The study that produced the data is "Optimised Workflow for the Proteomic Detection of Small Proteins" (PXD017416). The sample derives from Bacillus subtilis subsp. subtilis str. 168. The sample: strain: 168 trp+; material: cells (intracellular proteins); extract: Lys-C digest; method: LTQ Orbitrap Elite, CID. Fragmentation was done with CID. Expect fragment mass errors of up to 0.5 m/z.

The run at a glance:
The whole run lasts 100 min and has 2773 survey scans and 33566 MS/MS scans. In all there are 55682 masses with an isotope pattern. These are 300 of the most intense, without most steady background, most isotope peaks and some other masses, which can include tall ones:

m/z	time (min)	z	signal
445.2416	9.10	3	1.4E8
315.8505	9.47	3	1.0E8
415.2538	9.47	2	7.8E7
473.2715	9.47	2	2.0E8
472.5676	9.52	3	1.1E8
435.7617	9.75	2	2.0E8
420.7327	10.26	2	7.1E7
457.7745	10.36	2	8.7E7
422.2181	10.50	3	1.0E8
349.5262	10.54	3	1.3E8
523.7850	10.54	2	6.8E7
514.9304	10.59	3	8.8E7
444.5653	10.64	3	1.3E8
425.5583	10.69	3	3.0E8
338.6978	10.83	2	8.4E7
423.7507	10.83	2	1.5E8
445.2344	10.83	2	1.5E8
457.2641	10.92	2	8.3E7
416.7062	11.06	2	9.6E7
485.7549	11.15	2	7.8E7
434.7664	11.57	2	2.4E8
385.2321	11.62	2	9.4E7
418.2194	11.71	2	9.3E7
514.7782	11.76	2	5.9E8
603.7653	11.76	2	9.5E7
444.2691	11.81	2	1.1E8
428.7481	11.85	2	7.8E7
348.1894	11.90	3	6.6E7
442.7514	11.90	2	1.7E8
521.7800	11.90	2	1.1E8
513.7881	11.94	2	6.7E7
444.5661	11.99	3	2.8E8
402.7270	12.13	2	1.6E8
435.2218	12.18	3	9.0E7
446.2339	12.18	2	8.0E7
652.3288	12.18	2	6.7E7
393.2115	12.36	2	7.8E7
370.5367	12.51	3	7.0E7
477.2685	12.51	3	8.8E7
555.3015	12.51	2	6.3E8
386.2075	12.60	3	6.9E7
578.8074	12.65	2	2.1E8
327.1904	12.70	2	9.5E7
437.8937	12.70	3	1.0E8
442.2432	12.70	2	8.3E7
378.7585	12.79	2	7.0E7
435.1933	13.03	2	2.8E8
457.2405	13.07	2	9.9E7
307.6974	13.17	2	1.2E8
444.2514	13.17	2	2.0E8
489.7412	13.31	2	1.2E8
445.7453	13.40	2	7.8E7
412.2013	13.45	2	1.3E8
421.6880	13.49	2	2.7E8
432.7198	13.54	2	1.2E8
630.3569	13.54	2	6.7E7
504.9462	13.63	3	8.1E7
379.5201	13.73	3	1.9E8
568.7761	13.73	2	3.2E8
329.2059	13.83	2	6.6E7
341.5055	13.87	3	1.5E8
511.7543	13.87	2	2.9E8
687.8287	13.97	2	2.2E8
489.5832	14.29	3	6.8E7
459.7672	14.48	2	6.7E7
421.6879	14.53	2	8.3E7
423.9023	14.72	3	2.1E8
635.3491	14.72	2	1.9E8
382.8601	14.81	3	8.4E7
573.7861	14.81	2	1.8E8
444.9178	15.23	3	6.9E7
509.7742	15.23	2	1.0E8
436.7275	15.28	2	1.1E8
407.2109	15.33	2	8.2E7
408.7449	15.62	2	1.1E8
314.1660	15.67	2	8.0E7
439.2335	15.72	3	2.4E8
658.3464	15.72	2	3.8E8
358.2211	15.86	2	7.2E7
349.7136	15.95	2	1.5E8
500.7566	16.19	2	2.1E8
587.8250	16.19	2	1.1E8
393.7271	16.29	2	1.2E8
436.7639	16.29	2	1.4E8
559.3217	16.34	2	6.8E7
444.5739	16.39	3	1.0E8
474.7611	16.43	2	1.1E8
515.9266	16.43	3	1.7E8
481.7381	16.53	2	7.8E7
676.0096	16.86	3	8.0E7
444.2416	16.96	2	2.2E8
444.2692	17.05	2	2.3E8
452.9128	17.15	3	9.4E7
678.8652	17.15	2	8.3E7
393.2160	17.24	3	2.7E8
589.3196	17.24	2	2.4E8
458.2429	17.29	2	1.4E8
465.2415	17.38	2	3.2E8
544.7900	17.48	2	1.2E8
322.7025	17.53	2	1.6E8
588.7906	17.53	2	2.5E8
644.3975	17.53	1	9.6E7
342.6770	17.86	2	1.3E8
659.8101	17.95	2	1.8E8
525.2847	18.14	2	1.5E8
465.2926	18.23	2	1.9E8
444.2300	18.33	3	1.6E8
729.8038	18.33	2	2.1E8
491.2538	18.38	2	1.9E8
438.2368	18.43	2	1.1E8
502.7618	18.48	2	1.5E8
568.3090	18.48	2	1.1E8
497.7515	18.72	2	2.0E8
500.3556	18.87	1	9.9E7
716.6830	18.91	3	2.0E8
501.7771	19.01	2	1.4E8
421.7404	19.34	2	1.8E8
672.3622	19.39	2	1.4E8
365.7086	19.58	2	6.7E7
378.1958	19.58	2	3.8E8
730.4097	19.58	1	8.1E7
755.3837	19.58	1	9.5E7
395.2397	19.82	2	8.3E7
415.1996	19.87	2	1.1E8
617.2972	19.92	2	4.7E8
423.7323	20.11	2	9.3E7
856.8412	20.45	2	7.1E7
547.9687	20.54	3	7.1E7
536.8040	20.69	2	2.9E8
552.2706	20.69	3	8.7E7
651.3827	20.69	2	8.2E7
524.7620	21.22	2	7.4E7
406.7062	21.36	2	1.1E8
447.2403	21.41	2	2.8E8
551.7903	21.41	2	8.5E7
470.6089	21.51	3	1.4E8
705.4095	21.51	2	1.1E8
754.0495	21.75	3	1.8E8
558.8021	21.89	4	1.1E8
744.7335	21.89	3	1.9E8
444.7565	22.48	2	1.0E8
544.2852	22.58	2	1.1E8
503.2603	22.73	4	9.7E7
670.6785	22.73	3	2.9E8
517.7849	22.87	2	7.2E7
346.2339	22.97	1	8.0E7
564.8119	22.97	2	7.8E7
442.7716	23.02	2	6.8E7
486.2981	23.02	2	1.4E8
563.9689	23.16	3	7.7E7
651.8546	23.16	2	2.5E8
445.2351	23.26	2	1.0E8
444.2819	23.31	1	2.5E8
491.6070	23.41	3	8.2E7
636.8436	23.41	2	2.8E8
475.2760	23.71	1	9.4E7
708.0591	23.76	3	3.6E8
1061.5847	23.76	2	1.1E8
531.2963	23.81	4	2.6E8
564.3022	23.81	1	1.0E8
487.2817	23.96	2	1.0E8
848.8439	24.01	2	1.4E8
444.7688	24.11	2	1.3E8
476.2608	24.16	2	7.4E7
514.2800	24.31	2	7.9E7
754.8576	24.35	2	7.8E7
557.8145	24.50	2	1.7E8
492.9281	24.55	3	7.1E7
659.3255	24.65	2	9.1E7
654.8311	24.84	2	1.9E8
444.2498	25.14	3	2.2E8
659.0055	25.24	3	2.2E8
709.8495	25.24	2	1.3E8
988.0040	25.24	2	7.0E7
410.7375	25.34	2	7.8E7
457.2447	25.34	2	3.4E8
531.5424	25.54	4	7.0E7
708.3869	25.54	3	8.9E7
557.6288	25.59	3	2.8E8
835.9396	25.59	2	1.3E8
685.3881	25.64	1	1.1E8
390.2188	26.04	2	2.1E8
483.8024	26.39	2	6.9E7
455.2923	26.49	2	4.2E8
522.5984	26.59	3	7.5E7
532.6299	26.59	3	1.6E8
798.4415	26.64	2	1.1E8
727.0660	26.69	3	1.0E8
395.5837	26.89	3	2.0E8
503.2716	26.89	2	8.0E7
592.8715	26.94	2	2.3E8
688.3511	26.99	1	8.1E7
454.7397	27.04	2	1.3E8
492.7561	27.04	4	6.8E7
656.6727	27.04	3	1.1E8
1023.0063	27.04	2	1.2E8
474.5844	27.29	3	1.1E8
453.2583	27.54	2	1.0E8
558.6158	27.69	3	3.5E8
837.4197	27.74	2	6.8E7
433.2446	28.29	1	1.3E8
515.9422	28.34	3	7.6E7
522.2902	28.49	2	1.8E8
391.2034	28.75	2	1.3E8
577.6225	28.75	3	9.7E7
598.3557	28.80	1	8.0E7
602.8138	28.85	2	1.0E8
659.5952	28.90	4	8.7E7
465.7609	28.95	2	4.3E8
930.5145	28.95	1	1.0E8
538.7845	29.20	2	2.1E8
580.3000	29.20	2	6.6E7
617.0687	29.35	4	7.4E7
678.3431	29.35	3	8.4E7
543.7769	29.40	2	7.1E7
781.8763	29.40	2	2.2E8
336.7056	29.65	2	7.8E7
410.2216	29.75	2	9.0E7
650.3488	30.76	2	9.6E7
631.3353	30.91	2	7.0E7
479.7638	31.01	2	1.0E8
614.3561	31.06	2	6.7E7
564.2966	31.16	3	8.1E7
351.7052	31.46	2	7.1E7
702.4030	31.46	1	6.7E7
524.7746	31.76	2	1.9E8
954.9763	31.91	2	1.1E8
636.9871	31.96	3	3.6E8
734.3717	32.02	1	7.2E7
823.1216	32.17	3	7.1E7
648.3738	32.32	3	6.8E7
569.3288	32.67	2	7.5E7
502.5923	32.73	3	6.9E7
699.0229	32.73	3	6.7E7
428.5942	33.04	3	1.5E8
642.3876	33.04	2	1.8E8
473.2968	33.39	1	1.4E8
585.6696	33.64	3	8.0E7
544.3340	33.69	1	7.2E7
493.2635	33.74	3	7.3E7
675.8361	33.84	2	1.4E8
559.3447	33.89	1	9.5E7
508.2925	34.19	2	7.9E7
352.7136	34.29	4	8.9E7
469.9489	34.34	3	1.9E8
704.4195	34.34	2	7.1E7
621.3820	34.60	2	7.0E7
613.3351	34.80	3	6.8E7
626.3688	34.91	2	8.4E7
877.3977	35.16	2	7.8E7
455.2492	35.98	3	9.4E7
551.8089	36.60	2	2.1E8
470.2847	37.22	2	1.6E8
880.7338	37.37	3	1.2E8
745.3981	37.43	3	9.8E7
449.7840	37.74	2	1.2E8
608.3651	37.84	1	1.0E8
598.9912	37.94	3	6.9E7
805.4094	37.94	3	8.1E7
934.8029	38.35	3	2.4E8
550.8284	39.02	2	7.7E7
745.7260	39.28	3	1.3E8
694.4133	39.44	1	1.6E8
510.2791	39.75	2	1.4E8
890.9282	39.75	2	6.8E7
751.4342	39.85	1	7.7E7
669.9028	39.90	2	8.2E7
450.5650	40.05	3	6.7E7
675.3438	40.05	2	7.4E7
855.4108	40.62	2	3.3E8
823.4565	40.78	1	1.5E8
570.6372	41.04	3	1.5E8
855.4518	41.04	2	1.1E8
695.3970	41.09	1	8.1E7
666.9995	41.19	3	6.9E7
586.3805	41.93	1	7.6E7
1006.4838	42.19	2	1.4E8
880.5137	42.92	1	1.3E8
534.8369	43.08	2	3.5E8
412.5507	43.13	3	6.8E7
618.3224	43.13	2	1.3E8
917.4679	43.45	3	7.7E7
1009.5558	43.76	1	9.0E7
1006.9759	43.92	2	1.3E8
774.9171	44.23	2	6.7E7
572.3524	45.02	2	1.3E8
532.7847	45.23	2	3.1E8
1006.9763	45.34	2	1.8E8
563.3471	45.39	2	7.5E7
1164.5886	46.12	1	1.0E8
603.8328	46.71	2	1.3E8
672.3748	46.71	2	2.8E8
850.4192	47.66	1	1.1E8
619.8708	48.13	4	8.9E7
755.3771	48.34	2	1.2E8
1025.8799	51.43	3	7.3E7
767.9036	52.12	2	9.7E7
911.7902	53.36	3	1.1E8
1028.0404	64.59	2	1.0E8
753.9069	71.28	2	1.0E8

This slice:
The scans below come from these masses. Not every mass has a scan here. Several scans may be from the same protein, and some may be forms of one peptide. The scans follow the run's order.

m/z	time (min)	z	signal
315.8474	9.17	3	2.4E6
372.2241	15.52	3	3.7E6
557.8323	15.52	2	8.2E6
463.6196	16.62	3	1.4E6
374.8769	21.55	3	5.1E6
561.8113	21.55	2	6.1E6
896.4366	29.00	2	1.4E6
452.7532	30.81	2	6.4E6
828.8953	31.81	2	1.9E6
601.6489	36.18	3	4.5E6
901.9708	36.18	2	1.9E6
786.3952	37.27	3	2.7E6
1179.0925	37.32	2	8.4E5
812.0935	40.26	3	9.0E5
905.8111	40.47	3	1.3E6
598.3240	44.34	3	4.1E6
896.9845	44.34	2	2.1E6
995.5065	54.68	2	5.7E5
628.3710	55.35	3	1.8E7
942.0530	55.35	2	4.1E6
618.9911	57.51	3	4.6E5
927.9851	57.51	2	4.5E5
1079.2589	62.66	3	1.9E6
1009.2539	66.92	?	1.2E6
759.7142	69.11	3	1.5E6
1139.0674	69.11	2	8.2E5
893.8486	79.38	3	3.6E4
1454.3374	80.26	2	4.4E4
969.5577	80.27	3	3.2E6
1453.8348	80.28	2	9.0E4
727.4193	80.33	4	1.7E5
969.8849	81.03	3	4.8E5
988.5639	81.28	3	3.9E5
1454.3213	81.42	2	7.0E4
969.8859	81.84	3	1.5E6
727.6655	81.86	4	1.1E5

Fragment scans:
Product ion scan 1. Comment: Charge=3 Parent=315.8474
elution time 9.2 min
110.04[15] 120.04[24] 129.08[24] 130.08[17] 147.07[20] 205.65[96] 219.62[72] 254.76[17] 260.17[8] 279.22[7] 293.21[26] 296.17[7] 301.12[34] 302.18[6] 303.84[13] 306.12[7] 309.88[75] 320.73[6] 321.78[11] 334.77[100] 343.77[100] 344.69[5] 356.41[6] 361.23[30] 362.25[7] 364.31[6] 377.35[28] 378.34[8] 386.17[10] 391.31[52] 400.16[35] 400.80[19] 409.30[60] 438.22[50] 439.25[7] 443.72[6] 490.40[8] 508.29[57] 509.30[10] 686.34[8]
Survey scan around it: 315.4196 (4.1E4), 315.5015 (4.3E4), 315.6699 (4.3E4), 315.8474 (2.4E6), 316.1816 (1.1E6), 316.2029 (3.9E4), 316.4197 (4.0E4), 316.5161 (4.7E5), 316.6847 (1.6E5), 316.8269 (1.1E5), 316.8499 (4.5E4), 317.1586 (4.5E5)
Fragment annotation: imm H = 110.04 | imm F = 120.04 | a1 or y1-H2O = 129.08 | y1 = 147.07 | b4(2+) = 219.62 | y4(2+) = 254.76 | y2 = 260.17 | b5(2+) = 293.21 | b3 = 301.12 | p-H2O(3+) = 309.88 | b6-H2O(2+) = 334.77 | b6(2+) = 343.77 | y3 = 361.23 | y3+i = 362.25 | y7-H2O(2+) = 386.17 | b7-H2O(2+) = 391.31 | b7(2+) = 400.16 | b4 = 438.22 | b4+i = 439.25 | y4 = 508.29 | y4+i = 509.30 | b6 = 686.34
First choice: RSGHFTLK - 0.99
Protein: Amidophosphoribosyltransferase (purF, P00497)

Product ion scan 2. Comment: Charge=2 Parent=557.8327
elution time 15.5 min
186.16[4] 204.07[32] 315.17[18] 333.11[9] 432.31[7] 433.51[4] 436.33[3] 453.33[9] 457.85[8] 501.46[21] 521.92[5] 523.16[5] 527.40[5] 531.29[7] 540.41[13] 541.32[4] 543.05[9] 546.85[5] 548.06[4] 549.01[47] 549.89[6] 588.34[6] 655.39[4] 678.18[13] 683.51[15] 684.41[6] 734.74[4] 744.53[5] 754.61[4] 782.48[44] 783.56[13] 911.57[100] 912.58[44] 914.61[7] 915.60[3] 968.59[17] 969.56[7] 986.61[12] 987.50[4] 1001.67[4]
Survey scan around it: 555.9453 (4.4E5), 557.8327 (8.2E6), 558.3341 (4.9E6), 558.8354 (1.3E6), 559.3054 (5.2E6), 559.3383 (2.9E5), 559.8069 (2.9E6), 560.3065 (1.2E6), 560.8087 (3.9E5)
Fragment annotation: y2-H2O = 186.16 | y2 = 204.07 | y3-H2O = 315.17 | y3 = 333.11 | y4 = 432.31 | y9(2+) = 457.85 | y10(2+) = 501.46 | b5 = 527.40 | y5 = 531.29 | p-H2O(2+) = 549.01 | y6 = 588.34 | a7 = 655.39 | b7 = 683.51 | b7+i = 684.41 | y7 = 744.53 | b8 = 782.48 | b8+i = 783.56 | b9 = 911.57 | b9+i = 912.58 | y9 = 914.61 | y9+i = 915.60 | b10 = 968.59 | b10+i = 969.56 | y10 = 1001.67
First choice: LSAVRGVVEGK - 0.99
Protein: Amidophosphoribosyltransferase (purF, P00497)

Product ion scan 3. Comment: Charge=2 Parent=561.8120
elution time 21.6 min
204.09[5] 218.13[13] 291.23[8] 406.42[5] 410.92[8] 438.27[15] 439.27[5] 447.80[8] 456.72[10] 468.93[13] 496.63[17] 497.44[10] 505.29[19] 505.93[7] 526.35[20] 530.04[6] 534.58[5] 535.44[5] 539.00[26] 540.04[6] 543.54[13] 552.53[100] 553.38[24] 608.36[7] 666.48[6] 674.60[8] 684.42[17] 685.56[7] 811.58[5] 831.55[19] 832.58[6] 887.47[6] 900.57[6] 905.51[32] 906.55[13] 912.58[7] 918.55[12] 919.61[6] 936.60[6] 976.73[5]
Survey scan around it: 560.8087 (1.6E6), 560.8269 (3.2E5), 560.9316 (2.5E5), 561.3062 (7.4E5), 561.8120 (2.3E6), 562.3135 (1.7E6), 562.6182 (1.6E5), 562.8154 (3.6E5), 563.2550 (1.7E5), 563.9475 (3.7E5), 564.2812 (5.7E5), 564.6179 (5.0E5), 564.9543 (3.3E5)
Fragment annotation: y2 = 218.13 | y7(2+) = 406.42 | y8(2+) = 456.72 | y9(2+) = 505.29 | p-H2O(2+) = 552.53 | y6 = 674.60 | y7 = 811.58 | b8-H2O = 887.47 | b8 = 905.51 | b8+i = 906.55 | y8 = 912.58 | b9 = 976.73
First choice: LPTHVEIDAK - 0.99
Protein: Endoribonuclease EndoA (ndoA, P96622)

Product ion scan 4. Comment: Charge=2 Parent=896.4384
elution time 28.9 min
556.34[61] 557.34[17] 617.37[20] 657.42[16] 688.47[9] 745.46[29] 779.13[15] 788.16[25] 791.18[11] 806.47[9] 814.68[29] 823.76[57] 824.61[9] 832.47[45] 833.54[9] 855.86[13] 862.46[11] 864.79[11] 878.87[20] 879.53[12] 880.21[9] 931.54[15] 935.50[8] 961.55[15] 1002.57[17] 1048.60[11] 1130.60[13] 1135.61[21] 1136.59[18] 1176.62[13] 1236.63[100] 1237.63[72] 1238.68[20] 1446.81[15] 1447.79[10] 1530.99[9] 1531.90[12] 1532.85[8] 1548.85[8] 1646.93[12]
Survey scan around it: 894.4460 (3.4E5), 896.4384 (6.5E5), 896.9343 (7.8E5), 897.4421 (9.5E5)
Fragment annotation: y5 = 556.34 | y5+i = 557.34 | y6 = 657.42 | b14(2+) = 788.16 | b7 = 806.47 | b15(2+) = 823.76 | b8 = 935.50 | b10 = 1135.61 | b10+i = 1136.59 | b11 = 1236.63 | b11+i = 1237.63 | b13 = 1446.81 | b13+i = 1447.79
First choice: AINRM(+15.99)GFEEATPIQAQ - 0.90
Protein: DEAD-box ATP-dependent RNA helicase CshA (cshA, P96614)

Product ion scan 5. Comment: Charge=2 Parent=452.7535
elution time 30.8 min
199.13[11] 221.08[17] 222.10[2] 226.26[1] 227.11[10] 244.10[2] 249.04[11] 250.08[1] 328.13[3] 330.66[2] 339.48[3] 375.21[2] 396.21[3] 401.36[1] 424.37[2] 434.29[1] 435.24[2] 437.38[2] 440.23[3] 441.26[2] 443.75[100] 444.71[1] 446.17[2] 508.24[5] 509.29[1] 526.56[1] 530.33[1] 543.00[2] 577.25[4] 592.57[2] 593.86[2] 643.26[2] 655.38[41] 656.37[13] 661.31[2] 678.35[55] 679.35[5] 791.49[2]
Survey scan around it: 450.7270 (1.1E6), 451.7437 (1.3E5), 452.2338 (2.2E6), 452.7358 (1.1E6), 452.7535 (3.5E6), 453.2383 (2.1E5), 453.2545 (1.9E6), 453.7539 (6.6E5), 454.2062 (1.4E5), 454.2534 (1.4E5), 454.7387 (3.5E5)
Fragment annotation: a2 = 199.13 | b2 = 227.11 | y2 = 244.10 | b3 = 328.13 | y6(2+) = 339.48 | y7(2+) = 396.21 | p-H2O(2+) = 443.75 | y5 = 577.25 | y6 = 678.35 | y6+i = 679.35
First choice: LLTMAMPK - 0.99
Protein: ATP phosphoribosyltransferase (hisG, O34520)

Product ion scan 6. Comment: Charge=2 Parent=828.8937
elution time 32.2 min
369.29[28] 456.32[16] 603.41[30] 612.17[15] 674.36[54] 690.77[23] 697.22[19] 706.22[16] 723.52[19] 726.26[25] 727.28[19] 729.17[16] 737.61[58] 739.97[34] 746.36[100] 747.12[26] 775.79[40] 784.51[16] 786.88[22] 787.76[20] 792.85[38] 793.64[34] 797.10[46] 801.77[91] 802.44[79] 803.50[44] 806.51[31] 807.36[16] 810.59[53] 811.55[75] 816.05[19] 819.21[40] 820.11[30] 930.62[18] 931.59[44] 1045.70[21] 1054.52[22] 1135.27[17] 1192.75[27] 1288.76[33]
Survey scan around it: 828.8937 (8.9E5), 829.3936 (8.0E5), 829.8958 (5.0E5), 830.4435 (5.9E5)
Fragment annotation: b3 = 369.29 | b4 = 456.32 | b5 = 603.41 | y6 = 612.17 | b6 = 674.36 | y7 = 726.26 | b14(2+) = 746.36 | b8 = 931.59 | b9 = 1045.70 | y10 = 1054.52 | b10 = 1192.75 | y12 or b12-H2O = 1288.76
First choice: RLVSFAEQNM(+15.99)GGGQF - 0.99
Protein: Alpha type acid-soluble spore protein SspA (sspA, A0A0D1LBP7)

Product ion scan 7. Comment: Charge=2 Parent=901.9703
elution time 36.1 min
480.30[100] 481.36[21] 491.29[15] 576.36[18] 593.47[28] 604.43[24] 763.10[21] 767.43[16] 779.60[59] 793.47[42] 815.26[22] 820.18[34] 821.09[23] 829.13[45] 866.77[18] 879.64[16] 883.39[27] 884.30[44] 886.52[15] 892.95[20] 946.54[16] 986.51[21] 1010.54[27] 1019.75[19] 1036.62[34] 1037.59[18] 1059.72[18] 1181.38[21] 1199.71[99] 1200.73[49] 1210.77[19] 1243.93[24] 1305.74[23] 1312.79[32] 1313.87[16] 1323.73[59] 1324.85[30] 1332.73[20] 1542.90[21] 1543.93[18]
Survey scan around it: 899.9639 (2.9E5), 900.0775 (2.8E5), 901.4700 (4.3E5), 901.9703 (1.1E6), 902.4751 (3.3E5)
Fragment annotation: y4 = 480.30 | y4+i = 481.36 | b4 = 491.29 | a5 = 576.36 | y5 = 593.47 | b5 = 604.43 | y13-H2O(2+) = 763.10 | b6 = 767.43 | b13(2+) = 779.60 | y7 = 793.47 | b14(2+) = 829.13 | p-H2O(2+) = 892.95 | b8 = 1010.54 | y9 = 1036.62 | y9+i = 1037.59 | y10 = 1199.71 | y10+i = 1200.73 | b10 = 1210.77 | b11-H2O = 1305.74 | y11 = 1312.79 | y11+i = 1313.87 | b11 = 1323.73 | b11+i = 1324.85 | y13 = 1542.90 | y13+i = 1543.93
First choice: YPTEIYQDTVLPHVK - 0.99
Protein: Amidophosphoribosyltransferase (purF, P00497)

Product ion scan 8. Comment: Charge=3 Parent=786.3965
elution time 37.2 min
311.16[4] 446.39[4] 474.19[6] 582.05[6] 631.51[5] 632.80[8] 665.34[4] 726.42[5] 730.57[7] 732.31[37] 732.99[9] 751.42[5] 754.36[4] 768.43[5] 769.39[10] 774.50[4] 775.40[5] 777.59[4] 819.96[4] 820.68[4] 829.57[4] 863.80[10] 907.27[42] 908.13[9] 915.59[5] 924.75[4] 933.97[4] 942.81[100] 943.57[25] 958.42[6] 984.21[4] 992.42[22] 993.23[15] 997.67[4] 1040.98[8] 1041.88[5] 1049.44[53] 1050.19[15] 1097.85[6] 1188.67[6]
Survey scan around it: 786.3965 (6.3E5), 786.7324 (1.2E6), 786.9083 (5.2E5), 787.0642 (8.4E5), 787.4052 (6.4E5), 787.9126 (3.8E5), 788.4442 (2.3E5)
Fragment annotation: b4 = 474.19 | y19(3+) = 732.31 | y13(2+) = 819.96 | y14(2+) = 863.80 | y15(2+) = 907.27 | y8 = 915.59 | y16(2+) = 942.81 | y17(2+) = 992.42 | y18(2+) or b18(2+) = 1049.44
First choice: YPNVASSYFREQGEQVEIIK - 0.99
Protein: ATP phosphoribosyltransferase (hisG, O34520)

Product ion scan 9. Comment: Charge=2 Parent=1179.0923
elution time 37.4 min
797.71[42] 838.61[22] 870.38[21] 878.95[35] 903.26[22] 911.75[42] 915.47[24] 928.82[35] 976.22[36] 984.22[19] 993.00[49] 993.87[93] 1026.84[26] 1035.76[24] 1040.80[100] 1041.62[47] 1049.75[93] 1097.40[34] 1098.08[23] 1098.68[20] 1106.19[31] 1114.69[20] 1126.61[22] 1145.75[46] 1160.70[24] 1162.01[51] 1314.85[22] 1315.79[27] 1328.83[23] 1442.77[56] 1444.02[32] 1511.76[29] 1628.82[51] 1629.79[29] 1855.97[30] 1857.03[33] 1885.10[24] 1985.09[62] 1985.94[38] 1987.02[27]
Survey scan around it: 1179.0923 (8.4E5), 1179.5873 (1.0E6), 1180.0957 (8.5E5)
Fragment annotation: b15(2+) = 878.95 | y8 = 915.47 | b16(2+) = 928.82 | b17(2+) = 993.00 | b19(2+) = 1106.19 | b11 = 1314.85 | y11 = 1328.83 | b12 = 1442.77 | b14 = 1628.82 | b14+i = 1629.79 | b16 = 1855.97 | b16+i = 1857.03 | b17 = 1985.09 | b17+i = 1985.94
First choice: YPNVASSYFREQGEQVEIIK - 0.99
Protein: ATP phosphoribosyltransferase (hisG, O34520)

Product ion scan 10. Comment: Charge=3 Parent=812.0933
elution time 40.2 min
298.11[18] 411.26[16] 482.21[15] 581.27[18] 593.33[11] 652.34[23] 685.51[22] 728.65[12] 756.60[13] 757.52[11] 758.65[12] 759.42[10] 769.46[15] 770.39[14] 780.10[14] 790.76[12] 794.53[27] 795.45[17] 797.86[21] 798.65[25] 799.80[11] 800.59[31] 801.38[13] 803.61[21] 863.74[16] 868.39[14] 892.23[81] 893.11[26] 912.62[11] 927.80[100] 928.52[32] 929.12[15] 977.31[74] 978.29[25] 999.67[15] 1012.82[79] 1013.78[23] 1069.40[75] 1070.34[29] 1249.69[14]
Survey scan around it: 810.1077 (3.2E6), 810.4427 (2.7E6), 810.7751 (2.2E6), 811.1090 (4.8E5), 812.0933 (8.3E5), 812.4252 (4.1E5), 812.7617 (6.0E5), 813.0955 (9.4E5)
Fragment annotation: b2 = 298.11 | b3 = 411.26 | b4 = 482.21 | b5 = 581.27 | y11(2+) = 593.33 | b6 = 652.34 | y6 = 685.51 | y7 = 756.60 | y14(2+) = 758.65 | b15(2+) = 790.76 | y16(2+) = 863.74 | y17(2+) = 892.23 | y9 = 912.62 | y18(2+) = 927.80 | y19(2+) = 977.31 | y10 = 999.67 | y20(2+) = 1012.82 | y21(2+) = 1069.40 | b12 = 1249.69
First choice: C(+57.02)HLAVAGLPNTDWSGVAPRIATK - 0.99
Protein: ATP phosphoribosyltransferase (hisG, O34520)

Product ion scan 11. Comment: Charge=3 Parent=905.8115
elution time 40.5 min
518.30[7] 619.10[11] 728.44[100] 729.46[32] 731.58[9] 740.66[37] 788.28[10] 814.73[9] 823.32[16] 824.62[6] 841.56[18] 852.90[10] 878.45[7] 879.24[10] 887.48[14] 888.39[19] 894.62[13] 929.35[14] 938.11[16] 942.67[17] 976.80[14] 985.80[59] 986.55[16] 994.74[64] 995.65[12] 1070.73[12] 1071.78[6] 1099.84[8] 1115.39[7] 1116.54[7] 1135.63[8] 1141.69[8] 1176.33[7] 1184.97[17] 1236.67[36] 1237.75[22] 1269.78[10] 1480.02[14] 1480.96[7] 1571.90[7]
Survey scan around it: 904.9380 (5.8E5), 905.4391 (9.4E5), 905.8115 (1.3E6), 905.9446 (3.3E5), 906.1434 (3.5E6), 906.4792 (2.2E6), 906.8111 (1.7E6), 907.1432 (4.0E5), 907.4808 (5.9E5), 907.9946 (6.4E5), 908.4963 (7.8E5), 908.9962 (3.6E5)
Against scan 4, this peptide measures about 923.55 Da heavier. Shared peaks include scan 4's b10, b11, b14(2+) and b15(2+). Moved by the same mass: that scan's y5 to 1480.02 (y14 here).
Fragment annotation: y5 = 518.30 | b11(2+) = 619.10 | y7 = 728.44 | y7+i = 729.46 | y14-H2O(2+) = 731.58 | y14(2+) = 740.66 | b14(2+) = 788.28 | b15-H2O(2+) = 814.73 | b15(2+) = 823.32 | y8-NH3 = 824.62 | y8 = 841.56 | b16-H2O(2+) = 878.45 | b16(2+) = 887.48 | b17(2+) = 938.11 | y9 = 942.67 | b18-H2O(2+) = 985.80 | b18(2+) = 994.74 | y10 = 1070.73 | y10+i = 1071.78 | b20(2+) = 1099.84 | b10 = 1135.63 | y11 = 1141.69 | b22(2+) = 1184.97 | b11 = 1236.67 | b11+i = 1237.75 | y12 = 1269.78 | y14 = 1480.02 | y14+i = 1480.96
First choice: AINRM(+15.99)GFEEATPIQAQTIPLGLSNK - 0.90
Protein: DEAD-box ATP-dependent RNA helicase CshA (cshA, P96614)

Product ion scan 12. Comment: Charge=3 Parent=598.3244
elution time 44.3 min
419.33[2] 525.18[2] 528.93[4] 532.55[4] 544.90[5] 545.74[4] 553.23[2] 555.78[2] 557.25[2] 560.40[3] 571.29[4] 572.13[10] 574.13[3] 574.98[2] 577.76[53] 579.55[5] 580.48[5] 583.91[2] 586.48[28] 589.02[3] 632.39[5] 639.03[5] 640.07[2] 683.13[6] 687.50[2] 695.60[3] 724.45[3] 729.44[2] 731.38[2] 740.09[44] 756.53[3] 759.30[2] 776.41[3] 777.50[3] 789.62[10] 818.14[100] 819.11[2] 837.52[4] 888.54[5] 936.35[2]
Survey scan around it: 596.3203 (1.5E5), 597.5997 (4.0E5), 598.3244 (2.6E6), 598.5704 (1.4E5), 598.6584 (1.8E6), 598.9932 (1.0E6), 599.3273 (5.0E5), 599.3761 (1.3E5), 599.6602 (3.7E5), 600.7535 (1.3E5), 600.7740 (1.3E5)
Fragment annotation: y10(2+) = 544.90 | y5 = 571.29 | y13(2+) = 740.09 | y14(2+) = 789.62 | y15(2+) = 818.14
First choice: GTGVNYISLGFLTHSVK - 0.90
Protein: Probable nicotinate-nucleotide pyrophosphorylase [carboxylating] (nadC, P39666)

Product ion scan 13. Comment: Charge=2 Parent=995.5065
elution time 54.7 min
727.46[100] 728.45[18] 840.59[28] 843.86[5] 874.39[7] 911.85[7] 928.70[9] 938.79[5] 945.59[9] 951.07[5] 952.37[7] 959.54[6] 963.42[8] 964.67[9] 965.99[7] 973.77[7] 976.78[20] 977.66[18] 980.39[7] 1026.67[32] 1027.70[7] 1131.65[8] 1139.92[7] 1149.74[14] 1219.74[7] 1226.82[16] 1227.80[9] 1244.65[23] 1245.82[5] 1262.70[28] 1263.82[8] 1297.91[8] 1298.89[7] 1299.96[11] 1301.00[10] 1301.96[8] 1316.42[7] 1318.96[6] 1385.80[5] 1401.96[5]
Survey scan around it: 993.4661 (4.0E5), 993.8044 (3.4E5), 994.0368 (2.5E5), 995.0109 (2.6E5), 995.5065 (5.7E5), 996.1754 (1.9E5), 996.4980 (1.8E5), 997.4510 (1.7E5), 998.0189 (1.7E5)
Fragment annotation: y7 = 727.46 | y7+i = 728.45 | y8 = 840.59 | y18(2+) = 938.79 | b10-H2O = 945.59 | b10 = 963.42 | y9 = 1026.67 | y9+i = 1027.70 | b11-H2O = 1131.65 | b11 = 1149.74 | y11 = 1226.82 | y11+i = 1227.80 | b12-H2O = 1244.65 | b12-H2O+i = 1245.82 | b12 = 1262.70 | b12+i = 1263.82 | y12 = 1297.91 | y12+i = 1298.89
First choice: ISSADSMASLWIPQLGGQK isolated at M+1 - 0.85
Protein: Quinol oxidase subunit 2 (qoxA, P34957)

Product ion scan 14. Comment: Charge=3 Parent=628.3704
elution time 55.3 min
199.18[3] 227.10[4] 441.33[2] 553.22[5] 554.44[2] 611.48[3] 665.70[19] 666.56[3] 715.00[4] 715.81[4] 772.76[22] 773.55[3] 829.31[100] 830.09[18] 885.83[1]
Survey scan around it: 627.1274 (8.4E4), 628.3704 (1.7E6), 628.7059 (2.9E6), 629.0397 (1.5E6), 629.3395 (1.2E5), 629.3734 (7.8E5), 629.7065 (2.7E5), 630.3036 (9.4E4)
Fragment annotation: a2 = 199.18 | b2 = 227.10 | y14(3+) = 553.22 | y11(2+) = 665.70 | y12(2+) = 715.00 | y13(2+) = 772.76 | y14(2+) = 829.31
First choice: LIIDVPEENLRFILAK - 0.90
Protein: ATP phosphoribosyltransferase (hisG, O34520)

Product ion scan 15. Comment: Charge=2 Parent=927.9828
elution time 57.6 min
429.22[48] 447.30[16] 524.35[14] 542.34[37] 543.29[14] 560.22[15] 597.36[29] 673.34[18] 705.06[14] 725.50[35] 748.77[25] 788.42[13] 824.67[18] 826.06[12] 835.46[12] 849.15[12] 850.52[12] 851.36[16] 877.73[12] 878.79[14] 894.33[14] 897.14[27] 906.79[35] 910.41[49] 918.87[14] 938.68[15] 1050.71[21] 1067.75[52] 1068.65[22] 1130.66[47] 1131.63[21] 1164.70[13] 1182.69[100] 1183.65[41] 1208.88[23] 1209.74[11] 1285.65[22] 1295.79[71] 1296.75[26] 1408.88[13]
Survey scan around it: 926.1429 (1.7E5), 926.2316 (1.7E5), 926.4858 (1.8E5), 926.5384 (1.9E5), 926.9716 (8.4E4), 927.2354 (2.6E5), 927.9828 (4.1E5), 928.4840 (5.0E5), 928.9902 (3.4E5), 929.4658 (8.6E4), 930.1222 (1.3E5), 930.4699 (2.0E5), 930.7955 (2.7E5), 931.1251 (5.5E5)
Fragment annotation: b4-H2O = 429.22 | b4 = 447.30 | b5-H2O = 542.34 | b5-H2O+i = 543.29 | b5 = 560.22 | y5 = 597.36 | b6 = 673.34 | y12(2+) = 705.06 | y6 = 725.50 | y13(2+) = 748.77 | b7 = 788.42 | y7 = 824.67 | y15(2+) = 850.52 | p-H2O(2+) = 918.87 | y8 = 938.68 | y9-NH3 = 1050.71 | y9 = 1067.75 | y9+i = 1068.65 | b10 = 1130.66 | b10+i = 1131.63 | y10-H2O = 1164.70 | y10 = 1182.69 | y10+i = 1183.65 | y11 = 1295.79 | y11+i = 1296.75 | y12 = 1408.88
First choice: (+26.02)-EGFSLLDENVQSILHK - 0.90
Protein: Probable nicotinate-nucleotide pyrophosphorylase [carboxylating] (nadC, P39666)

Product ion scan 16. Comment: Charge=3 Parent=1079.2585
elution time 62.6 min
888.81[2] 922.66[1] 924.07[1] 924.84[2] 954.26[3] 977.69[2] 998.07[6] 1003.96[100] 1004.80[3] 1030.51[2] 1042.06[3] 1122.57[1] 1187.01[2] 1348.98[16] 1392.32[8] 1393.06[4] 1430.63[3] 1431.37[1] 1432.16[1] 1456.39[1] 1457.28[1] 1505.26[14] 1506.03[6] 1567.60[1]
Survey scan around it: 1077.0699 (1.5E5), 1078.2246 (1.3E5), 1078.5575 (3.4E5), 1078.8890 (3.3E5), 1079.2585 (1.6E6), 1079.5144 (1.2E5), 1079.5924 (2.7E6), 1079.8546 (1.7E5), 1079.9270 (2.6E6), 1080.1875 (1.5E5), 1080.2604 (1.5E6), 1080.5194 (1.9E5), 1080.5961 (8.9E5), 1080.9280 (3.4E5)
Fragment annotation: y8-H2O = 977.69 | y27(3+) = 1003.96 | y18(2+) = 1030.51 | y27(2+) = 1505.26
First choice: INPESPNIQAIVIAPTRELAIQVSEELYK - 0.60
Protein: DEAD-box ATP-dependent RNA helicase CshA (cshA, P96614), if the peptide is right

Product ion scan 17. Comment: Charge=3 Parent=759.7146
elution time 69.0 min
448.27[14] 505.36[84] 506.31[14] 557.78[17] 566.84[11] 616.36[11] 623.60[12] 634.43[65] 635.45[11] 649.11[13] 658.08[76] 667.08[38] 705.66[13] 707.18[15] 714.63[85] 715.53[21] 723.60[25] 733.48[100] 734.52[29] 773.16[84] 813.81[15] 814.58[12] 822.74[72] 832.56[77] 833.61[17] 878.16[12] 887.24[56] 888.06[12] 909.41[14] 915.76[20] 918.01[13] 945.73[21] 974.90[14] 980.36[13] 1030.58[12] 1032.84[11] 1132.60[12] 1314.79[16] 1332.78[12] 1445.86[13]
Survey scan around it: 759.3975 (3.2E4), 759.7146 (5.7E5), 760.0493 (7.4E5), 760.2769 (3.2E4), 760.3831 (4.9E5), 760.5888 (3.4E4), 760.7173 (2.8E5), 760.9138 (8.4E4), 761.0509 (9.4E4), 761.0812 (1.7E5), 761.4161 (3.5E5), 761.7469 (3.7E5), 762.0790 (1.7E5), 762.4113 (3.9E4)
Fragment annotation: y4 = 448.27 | y5 = 505.36 | y5+i = 506.31 | b10-H2O(2+) = 557.78 | b10(2+) = 566.84 | y6-H2O = 616.36 | b11(2+) = 623.60 | y6 = 634.43 | y6+i = 635.45 | b12-H2O(2+) = 658.08 | b12(2+) = 667.08 | b13-H2O(2+) = 714.63 | b13(2+) = 723.60 | y7 = 733.48 | y7+i = 734.52 | b14(2+) = 773.16 | b15(2+) = 822.74 | y8 = 832.56 | y8+i = 833.61 | b16-H2O(2+) = 878.16 | b16(2+) = 887.24 | b17(2+) = 915.76 | y17(2+) = 918.01 | y9 = 945.73 | y18(2+) = 974.90 | b18(2+) = 980.36 | b19(2+) = 1030.58 | b10 = 1132.60 | b12 = 1332.78 | b13 = 1445.86
First choice: DDVIDEMASRLSLVVEGETAK - 0.99
Protein: ATP phosphoribosyltransferase (hisG, O34520)

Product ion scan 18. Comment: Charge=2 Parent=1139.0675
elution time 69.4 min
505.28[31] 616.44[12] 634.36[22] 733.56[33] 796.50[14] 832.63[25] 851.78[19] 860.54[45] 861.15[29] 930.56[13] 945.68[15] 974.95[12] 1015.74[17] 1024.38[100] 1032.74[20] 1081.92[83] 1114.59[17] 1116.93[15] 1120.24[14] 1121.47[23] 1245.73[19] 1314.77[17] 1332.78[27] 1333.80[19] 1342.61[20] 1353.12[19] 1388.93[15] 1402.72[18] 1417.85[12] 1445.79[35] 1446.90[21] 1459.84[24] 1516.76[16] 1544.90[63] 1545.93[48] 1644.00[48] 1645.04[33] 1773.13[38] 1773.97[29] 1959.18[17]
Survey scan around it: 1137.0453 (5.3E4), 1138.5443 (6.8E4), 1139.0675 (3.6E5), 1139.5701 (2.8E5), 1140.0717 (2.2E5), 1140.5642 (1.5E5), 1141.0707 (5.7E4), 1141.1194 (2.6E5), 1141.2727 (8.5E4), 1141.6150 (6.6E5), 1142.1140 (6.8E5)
The same neutral mass as scan 17, in a different charge state and at about the same time. The peaks in common include that scan's b12, b13, y5, y6, y7, y8, y9 and y18(2+).
Fragment annotation: y5 = 505.28 | y6-H2O = 616.44 | y6 = 634.36 | y7 = 733.56 | y8 = 832.63 | y16-H2O(2+) = 851.78 | y16(2+) = 860.54 | y9 = 945.68 | y18(2+) = 974.95 | y19(2+) = 1024.38 | y10 = 1032.74 | y20(2+) = 1081.92 | b10-H2O = 1114.59 | b11 = 1245.73 | b12-H2O = 1314.77 | b12 = 1332.78 | b12+i = 1333.80 | y13 = 1388.93 | a13 = 1417.85 | b13 = 1445.79 | b13+i = 1446.90 | y14 = 1459.84 | b14 = 1544.90 | b14+i = 1545.93 | b15 = 1644.00 | b15+i = 1645.04 | b16 = 1773.13 | b16+i = 1773.97 | b18 = 1959.18
First choice: DDVIDEMASRLSLVVEGETAK - 0.99
Protein: ATP phosphoribosyltransferase (hisG, O34520)

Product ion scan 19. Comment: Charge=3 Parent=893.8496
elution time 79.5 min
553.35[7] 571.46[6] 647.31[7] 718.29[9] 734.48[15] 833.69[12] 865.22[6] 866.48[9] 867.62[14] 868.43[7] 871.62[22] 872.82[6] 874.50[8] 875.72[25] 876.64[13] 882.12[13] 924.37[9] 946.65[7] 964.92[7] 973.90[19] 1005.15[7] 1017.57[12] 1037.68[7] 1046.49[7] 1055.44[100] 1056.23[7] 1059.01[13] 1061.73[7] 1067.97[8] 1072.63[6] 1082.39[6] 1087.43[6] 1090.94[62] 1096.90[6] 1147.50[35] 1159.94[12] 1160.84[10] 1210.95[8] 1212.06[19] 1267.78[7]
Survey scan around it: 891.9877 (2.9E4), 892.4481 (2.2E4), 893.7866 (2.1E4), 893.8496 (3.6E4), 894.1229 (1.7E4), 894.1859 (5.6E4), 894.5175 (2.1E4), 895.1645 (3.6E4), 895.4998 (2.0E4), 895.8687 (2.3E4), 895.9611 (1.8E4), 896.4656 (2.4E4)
Fragment annotation: b6-H2O = 553.35 | b6 = 571.46 | y6 = 647.31 | y7 = 734.48 | y8 = 833.69 | y16(2+) = 865.22 | b17(2+) = 867.62 | b18(2+) = 924.37 | y9 = 946.65 | b19(2+) = 973.90 | b20(2+) = 1017.57 | y20(2+) = 1055.44 | b21-H2O(2+) = 1059.01 | y10 = 1061.73 | b21(2+) = 1067.97 | y21(2+) = 1090.94 | y22(2+) = 1147.50 | b24(2+) = 1210.95 | y23(2+) = 1212.06
First choice: GSIELAPLIGLADRIVDIVSTGQTLK - 0.99
Protein: ATP phosphoribosyltransferase (hisG, O34520)

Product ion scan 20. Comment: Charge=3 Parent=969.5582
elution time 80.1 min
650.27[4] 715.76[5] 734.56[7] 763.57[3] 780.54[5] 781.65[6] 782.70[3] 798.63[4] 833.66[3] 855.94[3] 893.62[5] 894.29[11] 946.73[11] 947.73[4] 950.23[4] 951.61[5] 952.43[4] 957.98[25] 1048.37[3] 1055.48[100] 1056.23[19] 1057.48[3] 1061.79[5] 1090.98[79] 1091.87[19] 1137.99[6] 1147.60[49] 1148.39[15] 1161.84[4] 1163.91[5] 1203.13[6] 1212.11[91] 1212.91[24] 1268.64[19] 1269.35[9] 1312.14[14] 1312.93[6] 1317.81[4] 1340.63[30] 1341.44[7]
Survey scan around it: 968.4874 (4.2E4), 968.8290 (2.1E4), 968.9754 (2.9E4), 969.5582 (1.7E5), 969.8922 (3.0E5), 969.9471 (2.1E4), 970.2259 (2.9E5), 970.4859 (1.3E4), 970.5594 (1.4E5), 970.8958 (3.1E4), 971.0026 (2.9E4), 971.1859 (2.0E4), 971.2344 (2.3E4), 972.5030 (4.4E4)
Compared with scan 19, this peptide measures about 227.13 Da heavier. The peaks in common include that scan's y7, y8, y9, y10, y20(2+), y21(2+), y22(2+) and y23(2+). Moved by the same mass: scan 19's b6 to 798.63 (b8 here).
Fragment annotation: y13(2+) = 715.76 | y7 = 734.56 | b8-H2O = 780.54 | b8 = 798.63 | y8 = 833.66 | y17(2+) = 893.62 | y9 = 946.73 | y9+i = 947.73 | y18(2+) = 950.23 | y20(2+) = 1055.48 | y10 = 1061.79 | y21(2+) = 1090.98 | y22(2+) = 1147.60 | b12-NH3 = 1161.84 | y23(2+) = 1212.11 | y24(2+) = 1268.64 | y25(2+) = 1312.14 | y26(2+) = 1340.63
First choice: LNGSIELAPLIGLADRIVDIVSTGQTLK - 0.99
Protein: ATP phosphoribosyltransferase (hisG, O34520)

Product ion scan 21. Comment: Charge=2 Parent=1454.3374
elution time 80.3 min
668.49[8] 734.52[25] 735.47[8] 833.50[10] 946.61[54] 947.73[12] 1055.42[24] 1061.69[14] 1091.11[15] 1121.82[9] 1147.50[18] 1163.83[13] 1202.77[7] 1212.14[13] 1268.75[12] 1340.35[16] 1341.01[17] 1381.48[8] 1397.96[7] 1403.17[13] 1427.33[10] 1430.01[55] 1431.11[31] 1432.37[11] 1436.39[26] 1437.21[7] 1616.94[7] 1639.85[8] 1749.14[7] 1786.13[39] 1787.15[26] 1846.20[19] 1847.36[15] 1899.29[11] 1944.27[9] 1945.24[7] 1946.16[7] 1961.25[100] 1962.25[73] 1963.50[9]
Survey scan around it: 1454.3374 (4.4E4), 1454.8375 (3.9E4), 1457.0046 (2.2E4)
Fragment annotation: y7 = 734.52 | y7+i = 735.47 | y8 = 833.50 | y9 = 946.61 | y9+i = 947.73 | y20(2+) = 1055.42 | y10 = 1061.69 | y21(2+) = 1091.11 | b11 = 1121.82 | y22(2+) = 1147.50 | y23-H2O(2+) = 1202.77 | y23(2+) = 1212.14 | y26(2+) = 1340.35 | y13 = 1430.01 | y13+i = 1431.11 | b16-NH3 = 1616.94 | y17 = 1786.13 | y17+i = 1787.15 | b18 = 1846.20 | b18+i = 1847.36 | y18 = 1899.29 | b19-NH3 = 1944.27 | b19-NH3+i = 1945.24 | b19 = 1961.25 | b19+i = 1962.25
First choice: LNGSIELAPLIGLADRIVDIVSTGQTLK isolated at M+1 - 0.85
Protein: ATP phosphoribosyltransferase (hisG, O34520)

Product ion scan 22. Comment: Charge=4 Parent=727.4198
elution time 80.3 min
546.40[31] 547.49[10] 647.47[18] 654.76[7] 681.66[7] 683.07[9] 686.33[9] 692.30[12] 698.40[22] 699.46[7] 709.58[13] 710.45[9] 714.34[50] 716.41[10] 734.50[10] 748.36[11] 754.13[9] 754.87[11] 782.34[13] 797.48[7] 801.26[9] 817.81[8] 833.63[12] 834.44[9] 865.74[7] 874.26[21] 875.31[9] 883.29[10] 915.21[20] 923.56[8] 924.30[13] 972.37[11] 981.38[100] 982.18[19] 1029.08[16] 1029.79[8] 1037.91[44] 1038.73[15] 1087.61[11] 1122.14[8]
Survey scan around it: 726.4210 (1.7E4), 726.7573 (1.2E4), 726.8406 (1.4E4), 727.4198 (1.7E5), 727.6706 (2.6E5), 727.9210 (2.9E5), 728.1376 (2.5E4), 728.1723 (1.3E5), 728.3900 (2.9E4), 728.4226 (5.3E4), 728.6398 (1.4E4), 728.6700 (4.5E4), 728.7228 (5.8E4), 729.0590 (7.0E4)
Compared with scan 19, the neutral mass is about 227.12 Da heavier. Recurring here: scan 19's y6, y7 and y8. Shifted by that mass, divided by the ion's charge: that scan's b17(2+) to 981.38 (b19(2+) here), b18(2+) to 1037.91 (b20(2+) here), b19(2+) to 1087.61 (b21(2+) here).
Fragment annotation: y5 = 546.40 | y5+i = 547.49 | y6 = 647.47 | y7-H2O = 716.41 | y7 = 734.50 | b16(2+) = 817.81 | y8 = 833.63 | b17(2+) = 874.26 | b18(2+) = 923.56 | b19-H2O(2+) = 972.37 | b19(2+) = 981.38 | b20(2+) = 1037.91 | b21(2+) = 1087.61
First choice: LNGSIELAPLIGLADRIVDIVSTGQTLK - 0.90
Protein: ATP phosphoribosyltransferase (hisG, O34520)

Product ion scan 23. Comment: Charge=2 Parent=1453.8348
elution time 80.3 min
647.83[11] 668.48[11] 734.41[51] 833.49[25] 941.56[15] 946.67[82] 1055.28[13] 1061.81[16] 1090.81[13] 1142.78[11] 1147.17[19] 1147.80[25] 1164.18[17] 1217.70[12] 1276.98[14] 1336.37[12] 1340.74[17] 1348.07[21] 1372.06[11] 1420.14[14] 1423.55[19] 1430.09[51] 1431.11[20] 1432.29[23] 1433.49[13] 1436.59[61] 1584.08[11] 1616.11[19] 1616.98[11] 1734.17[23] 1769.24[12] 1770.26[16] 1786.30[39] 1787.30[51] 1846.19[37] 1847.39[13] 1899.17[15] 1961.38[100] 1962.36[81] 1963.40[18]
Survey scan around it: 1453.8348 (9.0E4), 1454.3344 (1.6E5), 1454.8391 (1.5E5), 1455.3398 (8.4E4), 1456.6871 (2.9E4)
Same neutral mass as scan 20, in a different charge state and at about the same time. The peaks in common include scan 20's y7, y8, y9, y10, y20(2+), y21(2+) and y26(2+).
Fragment annotation: y7 = 734.41 | y8 = 833.49 | y9 = 946.67 | y20(2+) = 1055.28 | y10 = 1061.81 | y21(2+) = 1090.81 | y11-H2O = 1142.78 | y26(2+) = 1340.74 | y13 = 1430.09 | y13+i = 1431.11 | y15 or b16-H2O = 1616.11 | y17-NH3 = 1769.24 | y17-NH3+i = 1770.26 | y17 = 1786.30 | y17+i = 1787.30 | b18 = 1846.19 | b18+i = 1847.39 | y18 = 1899.17 | b19 = 1961.38 | b19+i = 1962.36
First choice: LNGSIELAPLIGLADRIVDIVSTGQTLK - 0.90
Protein: ATP phosphoribosyltransferase (hisG, O34520)

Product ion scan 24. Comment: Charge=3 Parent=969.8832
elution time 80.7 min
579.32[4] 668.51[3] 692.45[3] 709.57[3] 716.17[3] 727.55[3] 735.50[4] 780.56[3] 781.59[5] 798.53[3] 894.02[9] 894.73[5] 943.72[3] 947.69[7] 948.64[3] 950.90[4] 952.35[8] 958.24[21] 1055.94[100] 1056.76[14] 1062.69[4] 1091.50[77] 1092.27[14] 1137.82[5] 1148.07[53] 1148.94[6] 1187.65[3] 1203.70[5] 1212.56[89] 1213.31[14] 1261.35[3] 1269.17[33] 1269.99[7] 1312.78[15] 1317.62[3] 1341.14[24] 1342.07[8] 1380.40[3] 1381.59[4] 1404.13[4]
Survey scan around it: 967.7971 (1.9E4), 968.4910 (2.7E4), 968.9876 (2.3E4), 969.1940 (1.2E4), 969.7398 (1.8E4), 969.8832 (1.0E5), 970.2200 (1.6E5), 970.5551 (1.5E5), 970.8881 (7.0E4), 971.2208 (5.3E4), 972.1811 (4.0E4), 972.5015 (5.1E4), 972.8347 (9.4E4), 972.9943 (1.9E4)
Against scan 20, this peptide measures about 0.97 Da heavier. Recurring here: that scan's b8, y17(2+), y20(2+), y22(2+) and y23(2+).
Fragment annotation: b7 = 727.55 | y7 = 735.50 | b8-H2O = 780.56 | b8 = 798.53 | y17(2+) = 894.02 | y9 = 947.69 | y9+i = 948.64 | y20(2+) = 1055.94 | y10 = 1062.69 | y21(2+) = 1091.50 | y22(2+) = 1148.07 | y23(2+) = 1212.56 | y24(2+) = 1269.17 | y26(2+) = 1341.14
First choice: LNGSIELAPLIGLADRIVDIVSTGQ(+0.98)TLK - 0.80
Protein: ATP phosphoribosyltransferase (hisG, O34520), if the peptide is right

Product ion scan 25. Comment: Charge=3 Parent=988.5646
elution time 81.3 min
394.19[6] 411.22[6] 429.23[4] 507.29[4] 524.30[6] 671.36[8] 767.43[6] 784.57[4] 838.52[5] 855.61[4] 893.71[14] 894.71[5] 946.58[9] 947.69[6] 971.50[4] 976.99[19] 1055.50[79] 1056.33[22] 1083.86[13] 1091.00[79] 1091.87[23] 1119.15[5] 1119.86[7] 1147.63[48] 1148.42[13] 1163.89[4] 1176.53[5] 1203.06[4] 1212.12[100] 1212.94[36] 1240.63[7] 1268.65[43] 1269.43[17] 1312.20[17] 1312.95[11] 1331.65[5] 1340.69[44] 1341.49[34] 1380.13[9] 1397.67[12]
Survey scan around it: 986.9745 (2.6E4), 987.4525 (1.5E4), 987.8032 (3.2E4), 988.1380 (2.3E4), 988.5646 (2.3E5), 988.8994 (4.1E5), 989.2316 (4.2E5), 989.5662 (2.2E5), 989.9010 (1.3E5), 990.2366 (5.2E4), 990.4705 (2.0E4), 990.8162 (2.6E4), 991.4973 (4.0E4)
Fragment annotation: b4-H2O = 411.22 | b4 = 429.23 | b5-H2O = 524.30 | b6 = 671.36 | b7-NH3 = 767.43 | b7 = 784.57 | b8-NH3 = 838.52 | b8 = 855.61 | y17(2+) or b17-H2O(2+) = 893.71 | y9 = 946.58 | y9+i = 947.69 | y20(2+) = 1055.50 | y21(2+) = 1091.00 | y22(2+) = 1147.63 | y23(2+) = 1212.12 | y24(2+) = 1268.65 | y25(2+) = 1312.20 | y26(2+) = 1340.69 | y27(2+) = 1397.67
First choice: (+57.02)-LNGSIELAPLIGLADRIVDIVSTGQTLK - 0.35
Protein: ATP phosphoribosyltransferase (hisG, O34520), if the peptide is right

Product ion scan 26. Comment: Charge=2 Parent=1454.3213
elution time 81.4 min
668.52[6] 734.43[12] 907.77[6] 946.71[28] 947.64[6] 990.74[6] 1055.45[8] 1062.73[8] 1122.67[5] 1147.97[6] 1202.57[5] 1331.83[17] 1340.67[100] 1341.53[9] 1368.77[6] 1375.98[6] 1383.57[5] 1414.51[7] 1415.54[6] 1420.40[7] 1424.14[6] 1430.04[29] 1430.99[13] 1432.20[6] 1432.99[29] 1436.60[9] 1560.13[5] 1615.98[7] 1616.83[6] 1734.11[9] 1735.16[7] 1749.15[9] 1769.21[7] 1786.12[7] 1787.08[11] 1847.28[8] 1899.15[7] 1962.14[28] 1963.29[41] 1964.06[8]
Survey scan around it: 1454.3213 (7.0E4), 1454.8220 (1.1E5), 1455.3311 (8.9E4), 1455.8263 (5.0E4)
Relative to scan 23, the neutral mass is about 0.97 Da heavier. Shared peaks include that scan's y7, y9, y13, y17, y18, y20(2+) and y26(2+).
Fragment annotation: y7 = 734.43 | y9 = 946.71 | y9+i = 947.64 | y20(2+) = 1055.45 | b11 = 1122.67 | y26(2+) = 1340.67 | y13 = 1430.04 | y13+i = 1430.99 | y15 = 1615.98 | y15+i = 1616.83 | y17-NH3 = 1769.21 | y17 = 1786.12 | b18 = 1847.28 | y18 = 1899.15 | b19 = 1962.14 | b19+i = 1963.29
First choice: LN(+0.98)GSIELAPLIGLADRIVDIVSTGQTLK - 0.55
Protein: ATP phosphoribosyltransferase (hisG, O34520), if the peptide is right

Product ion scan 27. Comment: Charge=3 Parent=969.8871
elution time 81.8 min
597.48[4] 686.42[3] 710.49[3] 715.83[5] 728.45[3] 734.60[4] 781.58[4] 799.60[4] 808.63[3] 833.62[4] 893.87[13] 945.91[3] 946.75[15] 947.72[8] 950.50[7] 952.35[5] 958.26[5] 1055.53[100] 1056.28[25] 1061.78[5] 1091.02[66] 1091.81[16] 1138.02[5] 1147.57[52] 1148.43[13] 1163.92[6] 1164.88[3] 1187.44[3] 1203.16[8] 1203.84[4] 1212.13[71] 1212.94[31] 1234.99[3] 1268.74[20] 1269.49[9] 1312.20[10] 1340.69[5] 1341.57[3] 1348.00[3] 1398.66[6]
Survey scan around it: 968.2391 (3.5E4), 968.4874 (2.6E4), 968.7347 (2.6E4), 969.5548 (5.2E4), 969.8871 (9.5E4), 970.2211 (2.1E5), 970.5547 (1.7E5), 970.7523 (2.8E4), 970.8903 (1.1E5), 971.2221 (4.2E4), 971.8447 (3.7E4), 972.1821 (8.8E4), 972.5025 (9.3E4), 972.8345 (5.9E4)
Fragment annotation: none
First choice: none found

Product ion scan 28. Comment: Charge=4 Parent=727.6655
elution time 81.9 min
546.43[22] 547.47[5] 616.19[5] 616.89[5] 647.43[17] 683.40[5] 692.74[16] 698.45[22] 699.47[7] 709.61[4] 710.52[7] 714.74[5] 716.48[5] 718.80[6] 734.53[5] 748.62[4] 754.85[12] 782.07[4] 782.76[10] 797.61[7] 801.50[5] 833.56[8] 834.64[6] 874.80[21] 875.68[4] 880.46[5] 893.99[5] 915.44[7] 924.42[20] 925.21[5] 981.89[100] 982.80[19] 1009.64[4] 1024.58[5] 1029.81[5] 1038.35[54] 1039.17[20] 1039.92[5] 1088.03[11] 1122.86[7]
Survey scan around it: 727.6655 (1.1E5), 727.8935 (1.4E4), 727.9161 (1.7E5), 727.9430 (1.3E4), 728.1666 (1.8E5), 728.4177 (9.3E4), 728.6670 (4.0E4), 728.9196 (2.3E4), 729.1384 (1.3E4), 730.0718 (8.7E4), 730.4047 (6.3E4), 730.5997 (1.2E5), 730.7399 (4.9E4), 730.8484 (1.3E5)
Compared with scan 22, this peptide measures about 0.98 Da heavier. Shared peaks include scan 22's b20(2+), b21(2+), y5, y6, y7 and y8.
Fragment annotation: y5 = 546.43 | y5+i = 547.47 | y6 = 647.43 | b7-H2O = 710.52 | y7-H2O = 716.48 | y7 = 734.53 | y8 = 833.56 | b17(2+) = 874.80 | b18(2+) = 924.42 | b19(2+) = 981.89 | b10 = 1009.64 | b20(2+) = 1038.35 | b21(2+) = 1088.03
First choice: LN(+0.98)GSIELAPLIGLADRIVDIVSTGQTLK - 0.70 or LNGSIELAPLIGLADR(+0.98)IVDIVSTGQTLK - 0.05
Protein: ATP phosphoribosyltransferase (hisG, O34520), if the peptide is right

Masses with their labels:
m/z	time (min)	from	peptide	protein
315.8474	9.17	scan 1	RSGHFTLK	purF
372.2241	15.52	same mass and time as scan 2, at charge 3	LSAVRGVVEGK	purF
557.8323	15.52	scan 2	LSAVRGVVEGK	purF
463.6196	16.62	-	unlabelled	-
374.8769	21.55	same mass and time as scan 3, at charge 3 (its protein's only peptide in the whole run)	LPTHVEIDAK	ndoA (rests on one peptide)
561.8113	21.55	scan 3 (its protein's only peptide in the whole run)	LPTHVEIDAK	ndoA (rests on one peptide)
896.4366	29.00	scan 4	AINRM(+15.99)GFEEATPIQAQ	cshA
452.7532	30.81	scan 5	LLTMAMPK	hisG
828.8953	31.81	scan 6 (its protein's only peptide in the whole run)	RLVSFAEQNM(+15.99)GGGQF	sspA (rests on one peptide)
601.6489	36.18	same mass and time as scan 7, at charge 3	YPTEIYQDTVLPHVK	purF
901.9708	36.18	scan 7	YPTEIYQDTVLPHVK	purF
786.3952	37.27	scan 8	YPNVASSYFREQGEQVEIIK	hisG
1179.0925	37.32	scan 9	YPNVASSYFREQGEQVEIIK	hisG
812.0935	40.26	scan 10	C(+57.02)HLAVAGLPNTDWSGVAPRIATK	hisG
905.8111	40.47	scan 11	AINRM(+15.99)GFEEATPIQAQTIPLGLSNK	cshA
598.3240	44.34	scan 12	GTGVNYISLGFLTHSVK	nadC
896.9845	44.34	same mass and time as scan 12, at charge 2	GTGVNYISLGFLTHSVK	nadC
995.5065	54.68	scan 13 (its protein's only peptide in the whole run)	ISSADSMASLWIPQLGGQK isolated at M+1	qoxA (rests on one peptide)
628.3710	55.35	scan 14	LIIDVPEENLRFILAK	hisG
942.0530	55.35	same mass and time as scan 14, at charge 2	LIIDVPEENLRFILAK	hisG
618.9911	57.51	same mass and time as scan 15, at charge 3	(+26.02)-EGFSLLDENVQSILHK	nadC
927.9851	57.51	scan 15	(+26.02)-EGFSLLDENVQSILHK	nadC
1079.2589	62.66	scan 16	INPESPNIQAIVIAPTRELAIQVSEELYK (uncertain)	cshA, if the peptide is right
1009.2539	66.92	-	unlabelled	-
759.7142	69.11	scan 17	DDVIDEMASRLSLVVEGETAK	hisG
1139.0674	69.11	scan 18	DDVIDEMASRLSLVVEGETAK	hisG
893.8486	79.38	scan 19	GSIELAPLIGLADRIVDIVSTGQTLK	hisG
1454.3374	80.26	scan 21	LNGSIELAPLIGLADRIVDIVSTGQTLK isolated at M+1	hisG
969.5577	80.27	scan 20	LNGSIELAPLIGLADRIVDIVSTGQTLK	hisG
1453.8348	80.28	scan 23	LNGSIELAPLIGLADRIVDIVSTGQTLK	hisG
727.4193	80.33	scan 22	LNGSIELAPLIGLADRIVDIVSTGQTLK	hisG
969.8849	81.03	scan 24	LNGSIELAPLIGLADRIVDIVSTGQ(+0.98)TLK (uncertain)	hisG, if the peptide is right
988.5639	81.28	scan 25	(+57.02)-LNGSIELAPLIGLADRIVDIVSTGQTLK (only a guess)	hisG, if the peptide is right
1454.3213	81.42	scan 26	LN(+0.98)GSIELAPLIGLADRIVDIVSTGQTLK (uncertain)	hisG, if the peptide is right
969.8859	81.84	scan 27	unlabelled	-
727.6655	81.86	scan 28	LN(+0.98)GSIELAPLIGLADRIVDIVSTGQTLK (uncertain)	hisG, if the peptide is right

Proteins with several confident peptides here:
- Scans 1, 2 and 7: 3 peptides of Amidophosphoribosyltransferase (purF, P00497). These scans cover residues 148-155, 340-350 and 456-470 of its 476 residues.
- Scans 4 and 11: 2 peptides of DEAD-box ATP-dependent RNA helicase CshA (cshA, P96614). These scans cover residues 17-41 of its 494 residues. Scan 16 may belong here too.
- Scans 5, 8, 9, 10, 14, 17, 18, 19, 20, 21, 22 and 23: 7 peptides of ATP phosphoribosyltransferase (hisG, O34520). These scans cover residues 4-11, 39-54, 95-165 and 193-213 of its 213 residues. Scans 24, 25, 26 and 28 may belong here too.
- Scans 12 and 15: 2 peptides of Probable nicotinate-nucleotide pyrophosphorylase [carboxylating] (nadC, P39666). These scans cover residues 54-69 and 250-266 of its 289 residues.